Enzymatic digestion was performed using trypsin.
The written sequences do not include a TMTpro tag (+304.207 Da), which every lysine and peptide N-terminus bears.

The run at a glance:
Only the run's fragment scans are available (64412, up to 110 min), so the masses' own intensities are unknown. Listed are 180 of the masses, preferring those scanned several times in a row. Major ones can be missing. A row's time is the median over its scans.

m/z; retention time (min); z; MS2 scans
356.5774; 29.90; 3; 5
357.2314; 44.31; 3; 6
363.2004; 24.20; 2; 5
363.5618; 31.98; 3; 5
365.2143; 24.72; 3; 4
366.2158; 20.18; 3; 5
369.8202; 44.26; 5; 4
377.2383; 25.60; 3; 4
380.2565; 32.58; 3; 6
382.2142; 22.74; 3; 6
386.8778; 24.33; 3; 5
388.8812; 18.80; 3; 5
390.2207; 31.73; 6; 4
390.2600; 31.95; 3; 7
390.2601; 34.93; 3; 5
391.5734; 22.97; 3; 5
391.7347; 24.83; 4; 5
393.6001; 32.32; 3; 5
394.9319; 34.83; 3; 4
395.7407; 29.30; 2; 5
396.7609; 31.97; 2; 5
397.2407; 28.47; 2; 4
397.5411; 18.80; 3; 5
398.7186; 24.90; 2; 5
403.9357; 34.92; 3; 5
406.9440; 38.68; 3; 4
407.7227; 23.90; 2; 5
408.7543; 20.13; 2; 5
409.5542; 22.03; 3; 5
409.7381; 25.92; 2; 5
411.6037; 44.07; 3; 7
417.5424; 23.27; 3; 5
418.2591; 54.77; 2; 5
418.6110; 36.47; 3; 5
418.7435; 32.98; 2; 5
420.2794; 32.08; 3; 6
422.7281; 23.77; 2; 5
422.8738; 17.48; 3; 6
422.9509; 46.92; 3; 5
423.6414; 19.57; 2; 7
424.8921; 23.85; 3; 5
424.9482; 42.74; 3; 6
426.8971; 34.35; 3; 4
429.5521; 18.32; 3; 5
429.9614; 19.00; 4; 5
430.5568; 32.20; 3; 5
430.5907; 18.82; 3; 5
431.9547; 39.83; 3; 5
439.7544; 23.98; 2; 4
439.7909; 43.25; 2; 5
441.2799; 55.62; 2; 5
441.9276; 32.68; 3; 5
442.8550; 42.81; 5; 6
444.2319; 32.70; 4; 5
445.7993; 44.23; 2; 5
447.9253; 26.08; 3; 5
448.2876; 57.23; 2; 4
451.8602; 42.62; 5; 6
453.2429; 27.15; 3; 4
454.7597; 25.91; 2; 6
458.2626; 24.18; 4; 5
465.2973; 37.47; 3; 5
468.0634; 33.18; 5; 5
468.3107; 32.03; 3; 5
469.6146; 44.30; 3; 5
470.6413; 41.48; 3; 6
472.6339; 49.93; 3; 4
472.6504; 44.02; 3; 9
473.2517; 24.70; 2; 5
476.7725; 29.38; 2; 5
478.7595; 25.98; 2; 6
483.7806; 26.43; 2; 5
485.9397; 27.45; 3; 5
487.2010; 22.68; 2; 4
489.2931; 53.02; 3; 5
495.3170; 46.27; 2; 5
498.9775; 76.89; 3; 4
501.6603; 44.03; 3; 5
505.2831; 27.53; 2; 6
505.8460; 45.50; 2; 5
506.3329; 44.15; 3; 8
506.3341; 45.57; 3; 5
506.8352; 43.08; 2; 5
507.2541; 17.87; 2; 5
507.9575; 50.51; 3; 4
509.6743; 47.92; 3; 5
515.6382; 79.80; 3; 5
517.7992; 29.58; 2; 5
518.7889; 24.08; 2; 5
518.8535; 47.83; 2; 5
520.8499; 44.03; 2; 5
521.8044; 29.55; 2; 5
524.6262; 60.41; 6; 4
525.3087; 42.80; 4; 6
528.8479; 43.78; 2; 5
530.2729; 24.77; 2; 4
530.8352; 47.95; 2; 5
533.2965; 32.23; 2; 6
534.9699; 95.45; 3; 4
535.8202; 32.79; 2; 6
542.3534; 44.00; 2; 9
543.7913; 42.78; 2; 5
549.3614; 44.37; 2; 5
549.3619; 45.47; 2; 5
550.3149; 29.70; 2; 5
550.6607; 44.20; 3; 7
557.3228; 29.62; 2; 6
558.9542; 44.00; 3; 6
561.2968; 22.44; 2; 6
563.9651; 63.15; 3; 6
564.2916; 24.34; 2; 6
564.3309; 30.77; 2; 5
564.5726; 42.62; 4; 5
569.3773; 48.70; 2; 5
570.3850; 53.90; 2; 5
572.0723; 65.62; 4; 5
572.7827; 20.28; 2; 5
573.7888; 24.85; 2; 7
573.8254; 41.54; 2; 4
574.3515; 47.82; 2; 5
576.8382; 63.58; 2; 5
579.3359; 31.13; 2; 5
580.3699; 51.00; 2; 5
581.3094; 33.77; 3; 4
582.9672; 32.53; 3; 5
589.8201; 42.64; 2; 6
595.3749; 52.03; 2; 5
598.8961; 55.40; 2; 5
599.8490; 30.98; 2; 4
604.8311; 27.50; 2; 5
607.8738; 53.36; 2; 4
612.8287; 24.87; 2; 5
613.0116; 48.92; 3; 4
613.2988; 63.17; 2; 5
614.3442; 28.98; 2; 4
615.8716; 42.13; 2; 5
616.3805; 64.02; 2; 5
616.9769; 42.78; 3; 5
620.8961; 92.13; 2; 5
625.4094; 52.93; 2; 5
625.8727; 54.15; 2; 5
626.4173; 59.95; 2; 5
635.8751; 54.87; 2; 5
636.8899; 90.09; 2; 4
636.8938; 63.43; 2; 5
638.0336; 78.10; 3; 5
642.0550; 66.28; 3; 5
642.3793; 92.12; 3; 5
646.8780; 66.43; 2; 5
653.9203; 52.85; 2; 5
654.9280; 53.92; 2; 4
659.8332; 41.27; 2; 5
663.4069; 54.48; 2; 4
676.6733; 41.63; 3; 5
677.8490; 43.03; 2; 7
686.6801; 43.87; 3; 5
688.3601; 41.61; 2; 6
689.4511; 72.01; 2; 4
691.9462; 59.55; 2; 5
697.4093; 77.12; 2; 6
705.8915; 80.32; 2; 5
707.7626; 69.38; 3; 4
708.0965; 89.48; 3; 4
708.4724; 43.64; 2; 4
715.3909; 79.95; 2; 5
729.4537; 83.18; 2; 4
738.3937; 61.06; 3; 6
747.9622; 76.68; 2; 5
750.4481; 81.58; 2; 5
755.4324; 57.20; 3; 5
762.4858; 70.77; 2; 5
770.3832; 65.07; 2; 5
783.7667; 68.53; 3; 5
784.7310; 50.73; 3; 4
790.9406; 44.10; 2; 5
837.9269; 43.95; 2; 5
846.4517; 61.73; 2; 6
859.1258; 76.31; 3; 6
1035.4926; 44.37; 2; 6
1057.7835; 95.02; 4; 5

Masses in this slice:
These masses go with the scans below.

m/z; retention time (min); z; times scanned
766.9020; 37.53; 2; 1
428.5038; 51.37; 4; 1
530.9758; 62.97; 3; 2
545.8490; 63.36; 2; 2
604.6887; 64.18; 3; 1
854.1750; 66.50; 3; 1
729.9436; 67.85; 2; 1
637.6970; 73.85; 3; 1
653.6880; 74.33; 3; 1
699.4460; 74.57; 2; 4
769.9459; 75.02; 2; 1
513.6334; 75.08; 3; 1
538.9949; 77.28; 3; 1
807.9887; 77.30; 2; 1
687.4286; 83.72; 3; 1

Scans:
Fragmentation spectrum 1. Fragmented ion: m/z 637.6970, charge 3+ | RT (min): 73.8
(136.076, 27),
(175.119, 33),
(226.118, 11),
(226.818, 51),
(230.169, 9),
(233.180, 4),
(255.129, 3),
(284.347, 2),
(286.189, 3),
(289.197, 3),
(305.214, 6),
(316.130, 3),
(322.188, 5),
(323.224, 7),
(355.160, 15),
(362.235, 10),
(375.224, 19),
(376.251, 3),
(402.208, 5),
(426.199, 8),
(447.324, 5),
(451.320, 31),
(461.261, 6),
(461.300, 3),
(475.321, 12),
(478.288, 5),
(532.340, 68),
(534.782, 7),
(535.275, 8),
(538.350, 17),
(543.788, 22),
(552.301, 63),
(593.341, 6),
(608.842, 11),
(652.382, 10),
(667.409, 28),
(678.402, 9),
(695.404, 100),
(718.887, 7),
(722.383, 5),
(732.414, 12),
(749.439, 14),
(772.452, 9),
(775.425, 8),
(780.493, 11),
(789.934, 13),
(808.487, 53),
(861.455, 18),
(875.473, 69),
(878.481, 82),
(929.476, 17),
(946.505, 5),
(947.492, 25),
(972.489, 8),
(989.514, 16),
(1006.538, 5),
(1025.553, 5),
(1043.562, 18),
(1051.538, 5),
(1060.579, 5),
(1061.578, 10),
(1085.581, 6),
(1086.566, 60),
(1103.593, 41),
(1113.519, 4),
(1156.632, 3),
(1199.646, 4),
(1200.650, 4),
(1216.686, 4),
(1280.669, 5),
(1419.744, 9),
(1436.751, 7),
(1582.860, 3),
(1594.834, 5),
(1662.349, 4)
Fragment matches: y1 +R = 175.119 | y3 +FR = 478.288 | y5 +SI = 678.402 | y6 +A = 749.439 | y6^2 = 375.224 | y7 +E = 878.481 | y8 +Q = 1006.538 | y9 +P = 1103.593 | y9^2 = 552.301 | y10 +L = 1216.686 | y10^2 = 608.842 | y12 +GY = 1436.751 | y12^2 = 718.887 | y13^2 +I = 775.425 | b1 +G = 362.235 | b2 +I = 475.321 | b3 +G = 532.340 | b4 +Y = 695.404 | b5 +L = 808.487 | y3-NH3 = 461.261 | y6-NH3 = 732.414 | y7-NH3 = 861.455 | y8-NH3 = 989.514 | y9-H2O = 1085.581 | y9-NH3 = 1086.566 | y9-NH3^2 = 543.788 | y10-NH3 = 1199.646 | y12-NH3 = 1419.744 | a2 = 447.324 | a4 = 667.409 | a5 = 780.493 | PQ internal = 226.118 | PQE internal = 355.160 | PQEA internal = 426.199 | immonium Y = 136.076 | whole tag = 305.214 | y10-NH3 iso1 = 1200.650
Matches: {"GIGYLPQEASIFRR": "99%"}

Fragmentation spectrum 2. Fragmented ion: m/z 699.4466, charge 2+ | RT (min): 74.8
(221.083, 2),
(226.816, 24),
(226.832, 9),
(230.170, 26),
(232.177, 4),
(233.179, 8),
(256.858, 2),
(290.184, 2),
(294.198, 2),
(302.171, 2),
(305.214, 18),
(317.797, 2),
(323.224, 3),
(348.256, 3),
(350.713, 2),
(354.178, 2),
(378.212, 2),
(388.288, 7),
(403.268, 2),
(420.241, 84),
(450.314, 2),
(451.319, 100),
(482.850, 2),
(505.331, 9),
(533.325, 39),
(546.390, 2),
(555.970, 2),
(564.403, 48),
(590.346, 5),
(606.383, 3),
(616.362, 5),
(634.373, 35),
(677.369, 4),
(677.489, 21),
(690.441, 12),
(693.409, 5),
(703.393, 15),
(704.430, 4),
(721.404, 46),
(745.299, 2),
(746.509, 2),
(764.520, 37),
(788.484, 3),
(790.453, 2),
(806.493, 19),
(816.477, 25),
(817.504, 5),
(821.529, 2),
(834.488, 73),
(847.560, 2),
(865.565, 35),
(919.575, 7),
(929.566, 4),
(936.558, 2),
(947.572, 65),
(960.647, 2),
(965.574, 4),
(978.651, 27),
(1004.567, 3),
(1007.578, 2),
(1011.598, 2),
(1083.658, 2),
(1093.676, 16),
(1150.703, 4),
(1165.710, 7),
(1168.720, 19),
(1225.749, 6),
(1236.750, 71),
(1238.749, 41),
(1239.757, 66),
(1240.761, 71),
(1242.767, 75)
Fragment matches: y1 +K = 451.319 | y2 +I = 564.403 | y3 +L = 677.489 | y4 +S = 764.520 | y5 +T = 865.565 | y6 +I = 978.651 | b1 +D = 420.241 | b2 +I = 533.325 | b3 +T = 634.373 | b4 +S = 721.404 | b5 +L = 834.488 | b6 +I = 947.572 | y2-H2O = 546.390 | y4-H2O = 746.509 | y5-H2O = 847.560 | y6-H2O = 960.647 | b3-H2O = 616.362 | b4-H2O = 703.393 | b5-H2O = 816.477 | b6-H2O = 929.566 | a2 = 505.331 | a3 = 606.383 | a4 = 693.409 | a5 = 806.493 | a6 = 919.575 | p-H2O^2 = 690.441 | ITS internal = 302.171 | whole tag = 305.214
Matches: {"DITSLIK": "95%"}

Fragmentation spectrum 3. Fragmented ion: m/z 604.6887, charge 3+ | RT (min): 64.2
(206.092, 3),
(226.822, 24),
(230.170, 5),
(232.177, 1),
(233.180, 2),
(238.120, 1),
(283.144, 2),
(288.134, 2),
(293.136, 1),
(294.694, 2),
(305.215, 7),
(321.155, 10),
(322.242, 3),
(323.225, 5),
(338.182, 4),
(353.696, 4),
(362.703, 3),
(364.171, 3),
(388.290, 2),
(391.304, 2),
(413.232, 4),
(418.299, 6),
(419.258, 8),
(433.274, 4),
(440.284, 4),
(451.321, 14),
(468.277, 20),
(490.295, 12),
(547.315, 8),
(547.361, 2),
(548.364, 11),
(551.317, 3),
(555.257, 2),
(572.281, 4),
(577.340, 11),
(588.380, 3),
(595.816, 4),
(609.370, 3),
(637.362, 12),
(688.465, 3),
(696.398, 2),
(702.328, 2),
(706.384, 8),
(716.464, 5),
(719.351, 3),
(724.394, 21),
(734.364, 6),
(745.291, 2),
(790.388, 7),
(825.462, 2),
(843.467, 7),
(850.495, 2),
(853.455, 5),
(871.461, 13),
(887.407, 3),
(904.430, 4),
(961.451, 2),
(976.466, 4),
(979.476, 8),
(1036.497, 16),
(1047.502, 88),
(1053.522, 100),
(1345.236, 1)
Fragment matches: none made
Matches: unknown
Seems to contain ions of: NAFSFYR (2+), giving y2 = 338.182 | b2 = 490.295 | y4 = 572.281 | b3 = 637.362 | y5 = 719.351 | b4 = 724.394 | y6 = 790.388 | b5 = 871.461

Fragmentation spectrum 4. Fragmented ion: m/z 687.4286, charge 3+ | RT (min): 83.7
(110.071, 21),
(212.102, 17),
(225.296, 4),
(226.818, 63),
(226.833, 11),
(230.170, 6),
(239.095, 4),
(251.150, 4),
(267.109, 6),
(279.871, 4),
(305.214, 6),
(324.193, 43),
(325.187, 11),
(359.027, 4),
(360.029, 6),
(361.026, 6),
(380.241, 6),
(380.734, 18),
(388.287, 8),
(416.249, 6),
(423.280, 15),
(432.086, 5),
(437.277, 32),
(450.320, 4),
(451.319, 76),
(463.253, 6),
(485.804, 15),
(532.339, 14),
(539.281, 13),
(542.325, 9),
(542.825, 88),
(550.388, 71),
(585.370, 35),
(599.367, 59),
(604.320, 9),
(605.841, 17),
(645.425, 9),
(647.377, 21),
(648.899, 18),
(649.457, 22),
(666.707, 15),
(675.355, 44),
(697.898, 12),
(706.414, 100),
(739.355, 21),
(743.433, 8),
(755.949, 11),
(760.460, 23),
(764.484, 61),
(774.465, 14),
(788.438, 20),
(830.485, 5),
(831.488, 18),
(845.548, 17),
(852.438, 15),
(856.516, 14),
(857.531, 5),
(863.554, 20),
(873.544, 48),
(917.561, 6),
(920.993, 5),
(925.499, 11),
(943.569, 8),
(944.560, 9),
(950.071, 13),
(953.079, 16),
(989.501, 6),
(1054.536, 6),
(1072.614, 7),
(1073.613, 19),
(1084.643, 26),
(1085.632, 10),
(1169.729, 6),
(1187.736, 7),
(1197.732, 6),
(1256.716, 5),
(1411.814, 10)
Fragment matches: y1 +K = 451.319 | y2 +V = 550.388 | y3 +V = 649.457 | y4 +N(+0.98) = 764.484 | y5 +V = 863.554 | y8 +PNL = 1187.736 | b3 +RAD = 647.377 | b3^2 = 324.193 | b4 +L = 760.460 | b4^2 = 380.734 | b5 +I = 873.544 | b5^2 = 437.277 | b6^2 +P = 485.804 | b7 +N = 1084.643 | b7^2 = 542.825 | b8 +L = 1197.732 | b8^2 = 599.367 | b9^2 +V = 648.899 | b10 +N(+0.98) = 1411.814 | b10^2 = 706.414 | b11^2 +V = 755.949 | b4-NH3 = 743.433 | b5-NH3 = 856.516 | b10-NH3^2 = 697.898 | a5 = 845.548 | a8 = 1169.729 | PN internal = 212.102 | IPN internal = 325.187 | PNLVN(+0.98) internal = 539.281 | whole tag = 305.214
Matches: {"RADLIPNLVN(+0.98)VVK": "99%"}

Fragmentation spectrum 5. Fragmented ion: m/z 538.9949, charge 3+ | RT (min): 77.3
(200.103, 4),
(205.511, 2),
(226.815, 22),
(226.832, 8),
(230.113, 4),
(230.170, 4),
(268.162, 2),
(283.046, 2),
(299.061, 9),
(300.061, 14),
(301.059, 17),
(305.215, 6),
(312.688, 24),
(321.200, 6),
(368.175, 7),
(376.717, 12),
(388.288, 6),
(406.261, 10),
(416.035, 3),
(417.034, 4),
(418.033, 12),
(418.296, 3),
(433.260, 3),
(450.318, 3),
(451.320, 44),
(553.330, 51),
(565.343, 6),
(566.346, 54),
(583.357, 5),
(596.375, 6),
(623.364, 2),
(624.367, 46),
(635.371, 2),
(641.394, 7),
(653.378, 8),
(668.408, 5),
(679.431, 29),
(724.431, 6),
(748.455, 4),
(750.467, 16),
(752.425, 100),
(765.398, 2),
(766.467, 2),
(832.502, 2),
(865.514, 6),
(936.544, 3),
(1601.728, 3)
Fragment matches: y1 +K = 451.320 | y2 +D = 566.346 | y3 +L = 679.431 | y4 +A = 750.467 | b1 +T = 406.261 | b2 +F = 553.330 | b3 +A = 624.367 | b4 +Q = 752.425 | b5 +L = 865.514 | b6 +A = 936.544 | a3 = 596.375 | a4 = 724.431 | AQ internal = 200.103 | whole tag = 305.215
Matches: {"TFAQLALDK": "99%"}

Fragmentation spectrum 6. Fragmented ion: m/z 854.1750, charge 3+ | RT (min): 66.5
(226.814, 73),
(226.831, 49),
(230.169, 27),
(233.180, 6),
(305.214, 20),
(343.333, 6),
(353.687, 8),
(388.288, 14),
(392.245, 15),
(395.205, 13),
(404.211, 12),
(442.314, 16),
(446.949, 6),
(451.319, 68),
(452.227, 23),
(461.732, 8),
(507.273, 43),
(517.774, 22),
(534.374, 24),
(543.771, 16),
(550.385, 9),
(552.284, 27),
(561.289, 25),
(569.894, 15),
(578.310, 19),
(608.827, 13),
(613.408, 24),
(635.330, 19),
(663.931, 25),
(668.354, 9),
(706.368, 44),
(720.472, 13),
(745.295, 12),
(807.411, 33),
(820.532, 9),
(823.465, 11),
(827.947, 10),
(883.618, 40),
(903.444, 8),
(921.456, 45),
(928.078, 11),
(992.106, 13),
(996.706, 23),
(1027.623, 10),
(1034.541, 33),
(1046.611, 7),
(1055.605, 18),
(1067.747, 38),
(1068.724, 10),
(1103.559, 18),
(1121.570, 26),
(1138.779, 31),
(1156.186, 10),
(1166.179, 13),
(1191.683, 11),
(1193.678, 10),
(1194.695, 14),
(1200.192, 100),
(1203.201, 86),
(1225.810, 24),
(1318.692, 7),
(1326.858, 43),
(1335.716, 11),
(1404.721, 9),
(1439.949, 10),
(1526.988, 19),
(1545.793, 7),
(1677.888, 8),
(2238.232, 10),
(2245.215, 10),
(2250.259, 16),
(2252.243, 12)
Fragment matches: y1 +K = 451.319 | y2 +K = 883.618 | y2^2 = 442.314 | y3 +L = 996.706 | y4 +A = 1067.747 | y4^2 = 534.374 | y5 +A = 1138.779 | y5^2 = 569.894 | y6 +S = 1225.810 | y6^2 = 613.408 | y7 +T = 1326.858 | y7^2 = 663.931 | y8 +I = 1439.949 | y8^2 = 720.472 | y10^2 +LS = 820.532 | y12^2 +TN = 928.078 | y14^2 +GA = 992.106 | y15^2 +A = 1027.623 | b1 +S = 392.245 | b2 +D = 507.273 | b3 +A = 578.310 | b4 +G = 635.330 | b5 +A = 706.368 | b6 +T = 807.411 | b7 +N = 921.456 | b8 +L = 1034.541 | b9 +S = 1121.570 | b11 +IT = 1335.716 | b15 = 1677.888 | b16^2 +K = 1055.605 | b7-H2O = 903.444 | b9-H2O = 1103.559 | b12-H2O = 1404.721 | whole tag = 305.214
Matches: {"SDAGATNLSITSAALKK": "99%"}

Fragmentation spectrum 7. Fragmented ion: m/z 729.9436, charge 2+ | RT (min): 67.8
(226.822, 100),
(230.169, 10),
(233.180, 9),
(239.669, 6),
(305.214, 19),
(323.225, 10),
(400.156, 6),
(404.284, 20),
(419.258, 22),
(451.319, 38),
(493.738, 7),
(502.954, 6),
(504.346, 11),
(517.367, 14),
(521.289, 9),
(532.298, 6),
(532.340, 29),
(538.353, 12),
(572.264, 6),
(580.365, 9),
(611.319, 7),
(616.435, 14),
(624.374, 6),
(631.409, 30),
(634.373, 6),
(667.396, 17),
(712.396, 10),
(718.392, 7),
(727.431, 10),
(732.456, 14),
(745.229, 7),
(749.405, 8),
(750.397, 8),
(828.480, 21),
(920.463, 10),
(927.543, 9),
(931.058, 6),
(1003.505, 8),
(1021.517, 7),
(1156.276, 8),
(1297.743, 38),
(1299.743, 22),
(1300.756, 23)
Fragment matches: y1 +K = 451.319 | y2 +E = 580.365 | y3 +F = 727.431 | y4 +T = 828.480 | y5 +V = 927.543 | b1 +N = 419.258 | b2 +L = 532.340 | b3 +V = 631.409 | b4 +T = 732.456 | a2 = 504.346 | whole tag = 305.214
Matches: {"NLVTFEK": "99%"}

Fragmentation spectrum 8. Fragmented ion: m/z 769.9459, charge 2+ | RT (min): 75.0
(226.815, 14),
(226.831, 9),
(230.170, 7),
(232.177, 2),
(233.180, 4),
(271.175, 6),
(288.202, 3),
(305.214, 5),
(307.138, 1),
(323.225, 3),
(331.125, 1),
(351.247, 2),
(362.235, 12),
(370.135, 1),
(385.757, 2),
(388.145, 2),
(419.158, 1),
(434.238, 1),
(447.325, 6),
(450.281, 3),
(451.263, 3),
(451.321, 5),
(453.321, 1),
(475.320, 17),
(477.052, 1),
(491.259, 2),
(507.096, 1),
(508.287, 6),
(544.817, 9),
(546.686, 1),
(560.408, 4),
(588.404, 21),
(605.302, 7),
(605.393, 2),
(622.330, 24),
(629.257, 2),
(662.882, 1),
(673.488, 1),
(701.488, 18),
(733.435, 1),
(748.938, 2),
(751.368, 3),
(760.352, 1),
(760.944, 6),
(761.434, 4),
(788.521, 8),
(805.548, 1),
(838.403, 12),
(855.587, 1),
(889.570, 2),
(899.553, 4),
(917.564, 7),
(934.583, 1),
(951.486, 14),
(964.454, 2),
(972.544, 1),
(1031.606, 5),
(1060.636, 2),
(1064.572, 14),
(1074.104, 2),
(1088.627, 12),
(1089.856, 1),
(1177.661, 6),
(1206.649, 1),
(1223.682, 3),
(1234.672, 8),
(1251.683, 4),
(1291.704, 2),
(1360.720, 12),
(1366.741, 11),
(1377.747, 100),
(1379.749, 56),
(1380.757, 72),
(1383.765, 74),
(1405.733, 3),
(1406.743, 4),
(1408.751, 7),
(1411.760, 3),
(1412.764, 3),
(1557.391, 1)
Fragment matches: y2 +LR = 288.202 | y3 +Y = 451.263 | y4 +G = 508.287 | y5 +N = 622.330 | y6 +E = 751.368 | y7 +S = 838.403 | y8 +L = 951.486 | y9 +L = 1064.572 | y10 +L = 1177.661 | b1 +G = 362.235 | b2 +L = 475.320 | b3 +L = 588.404 | b4 +L = 701.488 | b5 +S = 788.521 | b6 +E = 917.564 | b7 +N = 1031.606 | b8 +G = 1088.627 | b9 +Y = 1251.683 | y2-NH3 = 271.175 | y3-NH3 = 434.238 | y4-NH3 = 491.259 | y5-NH3 = 605.302 | b6-H2O = 899.553 | b9-NH3 = 1234.672 | a2 = 447.325 | a3 = 560.408 | a4 = 673.488 | a6 = 889.570 | a8 = 1060.636 | p-H2O^2 = 760.944 | p-NH3^2 = 761.434 | SEN internal = 331.125 | SENG internal = 388.145 | whole tag = 305.214
Matches: {"GLLLSENGYLR": "99%"}

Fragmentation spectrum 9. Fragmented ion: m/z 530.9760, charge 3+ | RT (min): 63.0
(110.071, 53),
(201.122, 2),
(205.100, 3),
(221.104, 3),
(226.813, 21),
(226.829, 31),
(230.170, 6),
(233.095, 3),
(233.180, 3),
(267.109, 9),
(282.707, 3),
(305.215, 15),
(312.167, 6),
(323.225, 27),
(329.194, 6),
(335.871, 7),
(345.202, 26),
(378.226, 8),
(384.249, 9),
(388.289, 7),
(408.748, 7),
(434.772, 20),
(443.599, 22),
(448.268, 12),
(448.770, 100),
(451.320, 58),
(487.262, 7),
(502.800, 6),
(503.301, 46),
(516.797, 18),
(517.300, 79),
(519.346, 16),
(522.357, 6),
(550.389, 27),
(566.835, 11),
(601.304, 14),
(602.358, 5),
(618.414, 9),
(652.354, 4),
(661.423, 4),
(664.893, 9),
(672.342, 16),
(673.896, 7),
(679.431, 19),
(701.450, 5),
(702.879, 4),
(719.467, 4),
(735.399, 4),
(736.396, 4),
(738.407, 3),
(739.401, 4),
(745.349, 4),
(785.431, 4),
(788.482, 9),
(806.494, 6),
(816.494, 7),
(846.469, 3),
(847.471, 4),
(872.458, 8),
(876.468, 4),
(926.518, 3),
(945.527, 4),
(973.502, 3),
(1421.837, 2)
Fragment matches: y3 +PGR = 329.194 | y5 +SA = 487.262 | y6 +N = 601.304 | y7 +A = 672.342 | y8 +I = 785.431 | y9 +S = 872.458 | y10 +T = 973.502 | b2 +TL = 519.346 | b3 +V = 618.414 | b4 +T = 719.467 | b5 +S = 806.494 | y3-NH3 = 312.167 | b4-H2O = 701.450 | b5-H2O = 788.482 | whole tag = 305.215
Matches: {"TLVTSIANSAPGR": "90%"}

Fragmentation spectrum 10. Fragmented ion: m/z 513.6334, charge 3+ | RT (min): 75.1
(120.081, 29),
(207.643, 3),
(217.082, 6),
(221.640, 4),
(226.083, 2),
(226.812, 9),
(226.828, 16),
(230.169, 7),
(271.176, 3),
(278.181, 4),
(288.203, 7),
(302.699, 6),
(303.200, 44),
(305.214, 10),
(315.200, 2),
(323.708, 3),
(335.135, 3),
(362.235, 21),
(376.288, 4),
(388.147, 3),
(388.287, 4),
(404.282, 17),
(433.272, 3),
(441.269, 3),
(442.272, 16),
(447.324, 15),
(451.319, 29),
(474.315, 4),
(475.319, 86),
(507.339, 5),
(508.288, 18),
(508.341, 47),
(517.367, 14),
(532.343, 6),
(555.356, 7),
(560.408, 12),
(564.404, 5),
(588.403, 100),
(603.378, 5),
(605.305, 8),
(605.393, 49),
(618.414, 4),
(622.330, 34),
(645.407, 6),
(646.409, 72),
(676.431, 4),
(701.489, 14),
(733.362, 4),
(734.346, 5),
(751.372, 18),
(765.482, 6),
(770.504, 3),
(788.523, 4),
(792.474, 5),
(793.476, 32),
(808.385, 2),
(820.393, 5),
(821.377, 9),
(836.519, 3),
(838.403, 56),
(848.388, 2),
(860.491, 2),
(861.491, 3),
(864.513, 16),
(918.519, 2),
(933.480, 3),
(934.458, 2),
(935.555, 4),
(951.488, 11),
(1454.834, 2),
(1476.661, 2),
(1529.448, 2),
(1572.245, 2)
The same neutral mass as scan 8, in a different charge state and at about the same time. Shared peaks include that scan's b4, b5, y2, y4, y5, y6, y7 and y8.
Fragment matches: y2 +LR = 288.203 | y4 +GY = 508.288 | y5 +N = 622.330 | y6 +E = 751.372 | y7 +S = 838.403 | y8 +L = 951.488 | b1 +G = 362.235 | b2 +L = 475.319 | b3 +L = 588.403 | b4 +L = 701.489 | b5 +S = 788.523 | y2-NH3 = 271.176 | y5-NH3 = 605.305 | y6-H2O = 733.362 | y6-NH3 = 734.346 | y7-H2O = 820.393 | y7-NH3 = 821.377 | y8-H2O = 933.480 | y8-NH3 = 934.458 | b5-H2O = 770.504 | a2 = 447.324 | a3 = 560.408 | SE internal = 217.082 | NGY internal = 335.135 | SENG internal = 388.147 | whole tag = 305.214
Matches: {"GLLLSENGYLR": "99%"}
Likely co-fragmented peptide: VLEFAAPGK (3+), giving y1 = 451.319 | y2 = 508.341 | b2 = 517.367 | y3 = 605.393 | b3 = 646.409 | y4 = 676.431 | b4 = 793.476 | b5 = 864.513 | b6 = 935.555

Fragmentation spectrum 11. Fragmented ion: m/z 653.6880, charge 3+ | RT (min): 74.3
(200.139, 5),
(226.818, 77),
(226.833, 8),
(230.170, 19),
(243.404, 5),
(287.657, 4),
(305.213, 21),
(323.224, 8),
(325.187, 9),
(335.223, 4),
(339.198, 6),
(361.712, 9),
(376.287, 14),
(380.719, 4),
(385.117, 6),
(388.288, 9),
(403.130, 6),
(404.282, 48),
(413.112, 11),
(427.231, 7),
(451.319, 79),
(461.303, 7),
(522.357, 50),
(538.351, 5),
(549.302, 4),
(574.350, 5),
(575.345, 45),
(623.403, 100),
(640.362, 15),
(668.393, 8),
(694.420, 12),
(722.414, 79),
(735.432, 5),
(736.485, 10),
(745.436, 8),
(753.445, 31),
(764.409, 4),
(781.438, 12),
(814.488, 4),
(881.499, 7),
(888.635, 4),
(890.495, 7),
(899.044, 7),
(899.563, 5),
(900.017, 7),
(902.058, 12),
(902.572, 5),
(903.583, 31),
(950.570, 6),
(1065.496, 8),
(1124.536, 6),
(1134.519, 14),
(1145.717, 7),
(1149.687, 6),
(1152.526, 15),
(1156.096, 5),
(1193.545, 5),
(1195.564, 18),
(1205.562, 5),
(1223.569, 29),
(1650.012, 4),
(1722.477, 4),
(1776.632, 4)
Fragment matches: y1 +K = 451.319 | y2 +A = 522.357 | y3 +T = 623.403 | y4 +I = 736.485 | b1 +V = 404.282 | b2 +G = 461.303 | b3 +N = 575.345 | b4 +F = 722.414 | b7 +MD(-18.01)D = 1065.496 | b8 +S = 1152.526 | b9 +A = 1223.569 | b8-H2O = 1134.519 | b9-H2O = 1205.562 | a1 = 376.287 | a4 = 694.420 | a8 = 1124.536 | a9 = 1195.564 | whole tag = 305.213
Matches: {"VGNFMD(-18.01)DSAITAK": "40%", "VGNFMDD(-18.01)SAITAK": "40%"}

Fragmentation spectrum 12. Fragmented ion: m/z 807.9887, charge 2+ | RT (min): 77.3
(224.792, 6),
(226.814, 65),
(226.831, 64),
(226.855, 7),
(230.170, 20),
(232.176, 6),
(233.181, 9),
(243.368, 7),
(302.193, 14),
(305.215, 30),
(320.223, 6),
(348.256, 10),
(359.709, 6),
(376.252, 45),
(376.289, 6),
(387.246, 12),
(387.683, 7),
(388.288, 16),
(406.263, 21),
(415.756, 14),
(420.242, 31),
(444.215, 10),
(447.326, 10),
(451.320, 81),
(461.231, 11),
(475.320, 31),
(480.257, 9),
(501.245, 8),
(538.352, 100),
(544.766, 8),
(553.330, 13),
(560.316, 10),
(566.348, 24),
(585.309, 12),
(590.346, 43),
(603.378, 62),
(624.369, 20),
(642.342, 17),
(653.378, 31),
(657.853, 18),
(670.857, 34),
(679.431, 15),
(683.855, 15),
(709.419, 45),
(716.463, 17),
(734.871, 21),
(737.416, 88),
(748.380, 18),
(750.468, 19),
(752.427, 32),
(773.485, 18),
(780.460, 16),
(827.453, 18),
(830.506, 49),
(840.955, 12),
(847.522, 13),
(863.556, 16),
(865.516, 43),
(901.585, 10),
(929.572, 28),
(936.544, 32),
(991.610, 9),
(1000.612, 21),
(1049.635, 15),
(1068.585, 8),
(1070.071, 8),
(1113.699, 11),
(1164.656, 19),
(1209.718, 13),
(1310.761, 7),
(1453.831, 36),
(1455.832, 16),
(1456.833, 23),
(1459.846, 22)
Same neutral mass as scan 5, at another charge and at about the same time. The peaks in common include scan 5's b3, b4, b5, b6, y1, y2, y3 and y4.
Fragment matches: y1 +K = 451.320 | y2 +D = 566.348 | y3 +L = 679.431 | y4 +A = 750.468 | y5 +L = 863.556 | y6 +Q = 991.610 | y8 +FA = 1209.718 | b1 +T = 406.263 | b2 +F = 553.330 | b3 +A = 624.369 | b4 +Q = 752.427 | b5 +L = 865.516 | b6 +A = 936.544 | b7 +L = 1049.635 | b8 +D = 1164.656 | whole tag = 305.215
Matches: {"TFAQLALDK": "99%"}

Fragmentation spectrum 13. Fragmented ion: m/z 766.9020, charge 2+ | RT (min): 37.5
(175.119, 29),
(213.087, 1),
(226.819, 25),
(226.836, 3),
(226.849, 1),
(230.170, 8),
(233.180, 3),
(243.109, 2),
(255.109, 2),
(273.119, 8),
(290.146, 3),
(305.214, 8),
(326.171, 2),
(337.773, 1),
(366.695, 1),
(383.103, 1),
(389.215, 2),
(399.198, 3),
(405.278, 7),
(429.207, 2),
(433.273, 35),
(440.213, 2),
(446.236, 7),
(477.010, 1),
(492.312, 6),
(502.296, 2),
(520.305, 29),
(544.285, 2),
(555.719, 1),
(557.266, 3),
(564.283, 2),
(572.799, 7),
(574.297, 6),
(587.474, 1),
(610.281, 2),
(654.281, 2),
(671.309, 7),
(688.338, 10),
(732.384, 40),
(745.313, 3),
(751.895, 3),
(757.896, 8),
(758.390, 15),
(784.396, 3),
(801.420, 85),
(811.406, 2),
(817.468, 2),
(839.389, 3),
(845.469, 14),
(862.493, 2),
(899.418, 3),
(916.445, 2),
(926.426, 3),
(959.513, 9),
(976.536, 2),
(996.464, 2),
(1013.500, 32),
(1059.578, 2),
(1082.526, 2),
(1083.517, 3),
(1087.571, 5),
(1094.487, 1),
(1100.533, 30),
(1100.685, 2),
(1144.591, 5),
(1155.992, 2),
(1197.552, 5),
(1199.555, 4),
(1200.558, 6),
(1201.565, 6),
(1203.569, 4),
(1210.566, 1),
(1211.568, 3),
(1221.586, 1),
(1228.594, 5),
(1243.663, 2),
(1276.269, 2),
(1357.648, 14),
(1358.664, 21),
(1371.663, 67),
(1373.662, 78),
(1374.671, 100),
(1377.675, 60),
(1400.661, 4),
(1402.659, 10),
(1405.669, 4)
Fragment matches: y1 +R = 175.119 | y2 +D = 290.146 | y3 +V = 389.215 | y4 +G = 446.236 | y5 +Q = 574.297 | y6 +N = 688.338 | y7 +I = 801.420 | y8 +D = 916.445 | y9 +P = 1013.500 | y10 +S = 1100.533 | b1 +Q = 433.273 | b2 +S = 520.305 | b4 +PD = 732.384 | b5 +I = 845.469 | b6 +N = 959.513 | b7 +Q = 1087.571 | b8 +G = 1144.591 | b9 +V = 1243.663 | y2-NH3 = 273.119 | y4-NH3 = 429.207 | y5-NH3 = 557.266 | y6-NH3 = 671.309 | y7-NH3 = 784.396 | y8-NH3 = 899.418 | y10-H2O = 1082.526 | b2-H2O = 502.296 | a1 = 405.278 | a2 = 492.312 | a7 = 1059.578 | p-H2O^2 = 757.896 | p-NH3^2 = 758.390 | PD internal = 213.087 | NQ internal = 243.109 | PDI internal = 326.171 | NQGV internal = 399.198 | PDIN internal = 440.213 | whole tag = 305.214
Matches: {"QSPDINQGVDR": "99%"}

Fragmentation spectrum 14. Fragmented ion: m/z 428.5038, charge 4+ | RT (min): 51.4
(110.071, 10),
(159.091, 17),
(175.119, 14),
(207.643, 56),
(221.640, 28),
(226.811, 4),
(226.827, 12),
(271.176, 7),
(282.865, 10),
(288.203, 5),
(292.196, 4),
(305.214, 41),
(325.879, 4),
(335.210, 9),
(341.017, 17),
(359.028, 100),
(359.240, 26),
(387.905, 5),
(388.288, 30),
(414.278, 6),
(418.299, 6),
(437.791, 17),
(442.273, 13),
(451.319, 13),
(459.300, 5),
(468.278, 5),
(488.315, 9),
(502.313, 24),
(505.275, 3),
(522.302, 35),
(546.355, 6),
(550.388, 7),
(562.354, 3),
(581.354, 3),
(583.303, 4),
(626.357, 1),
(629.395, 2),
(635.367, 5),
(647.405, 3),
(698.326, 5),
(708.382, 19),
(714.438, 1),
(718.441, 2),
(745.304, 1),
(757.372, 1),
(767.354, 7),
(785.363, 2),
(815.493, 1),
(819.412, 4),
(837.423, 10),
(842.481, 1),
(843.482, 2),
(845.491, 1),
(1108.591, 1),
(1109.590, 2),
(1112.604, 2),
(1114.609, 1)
Fragment matches: y1 +R = 175.119 | y2 +L = 288.203 | y3 +A = 359.240 | y4 +Y = 522.302 | y5 +W = 708.382 | y6 +E = 837.423 | y7^2 +K = 635.367 | b1 +H = 442.273 | b1^2 = 221.640 | b2^2 +K = 437.791 | b2^3 = 292.196 | b3^2 +E = 502.313 | b3^3 = 335.210 | y2-NH3 = 271.176 | y4-NH3 = 505.275 | y6-H2O = 819.412 | y7-H2O^2 = 626.357 | a1 = 414.278 | KE internal = 562.354 | immonium H = 110.071 | immonium W = 159.091 | whole tag = 305.214
Matches: {"HKEWYALR": "99%"}

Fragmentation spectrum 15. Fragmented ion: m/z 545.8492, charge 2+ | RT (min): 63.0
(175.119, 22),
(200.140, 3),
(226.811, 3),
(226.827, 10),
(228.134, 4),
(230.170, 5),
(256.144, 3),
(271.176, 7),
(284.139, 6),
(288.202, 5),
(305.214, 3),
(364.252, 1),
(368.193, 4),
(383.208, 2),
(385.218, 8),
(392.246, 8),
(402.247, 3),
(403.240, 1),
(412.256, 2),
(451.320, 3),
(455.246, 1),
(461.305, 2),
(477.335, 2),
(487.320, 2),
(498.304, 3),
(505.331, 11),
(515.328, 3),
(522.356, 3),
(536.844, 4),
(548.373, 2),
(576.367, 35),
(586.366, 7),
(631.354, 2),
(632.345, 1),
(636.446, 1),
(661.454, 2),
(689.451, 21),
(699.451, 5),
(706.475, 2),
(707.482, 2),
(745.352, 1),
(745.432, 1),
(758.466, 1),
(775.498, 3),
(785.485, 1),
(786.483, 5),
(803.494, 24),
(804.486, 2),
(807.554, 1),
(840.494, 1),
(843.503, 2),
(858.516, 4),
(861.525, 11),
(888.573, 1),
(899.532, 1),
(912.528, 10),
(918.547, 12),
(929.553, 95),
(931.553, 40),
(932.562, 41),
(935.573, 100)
Fragment matches: y1 +R = 175.119 | y2 +L = 288.202 | y3 +N = 402.247 | y4 +L = 515.328 | y5 +A = 586.366 | y6 +L = 699.451 | b1 +S = 392.246 | b2 +L = 505.331 | b3 +A = 576.367 | b4 +L = 689.451 | b5 +N = 803.494 | y2-NH3 = 271.176 | y3-NH3 = 385.218 | y4-NH3 = 498.304 | b2-H2O = 487.320 | b5-H2O = 785.485 | a1 = 364.252 | a2 = 477.335 | a3 = 548.373 | a4 = 661.454 | a5 = 775.498 | p-H2O^2 = 536.844 | LALN internal = 412.256 | whole tag = 305.214
Matches: {"SLALNLR": "99%"}

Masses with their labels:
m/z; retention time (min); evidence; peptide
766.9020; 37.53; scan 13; QSPDINQGVDR
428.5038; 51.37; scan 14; HKEWYALR
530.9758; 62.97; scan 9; TLVTSIANSAPGR
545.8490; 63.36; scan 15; SLALNLR
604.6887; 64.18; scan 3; no label
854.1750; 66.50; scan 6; SDAGATNLSITSAALKK
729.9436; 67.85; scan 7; NLVTFEK
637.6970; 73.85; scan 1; GIGYLPQEASIFRR
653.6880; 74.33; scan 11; VGNFMD(-18.01)DSAITAK (site uncertain)
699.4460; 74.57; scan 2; DITSLIK
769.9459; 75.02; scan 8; GLLLSENGYLR
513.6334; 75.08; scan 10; GLLLSENGYLR
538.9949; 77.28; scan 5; TFAQLALDK
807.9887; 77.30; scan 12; TFAQLALDK
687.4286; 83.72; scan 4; RADLIPNLVN(+0.98)VVK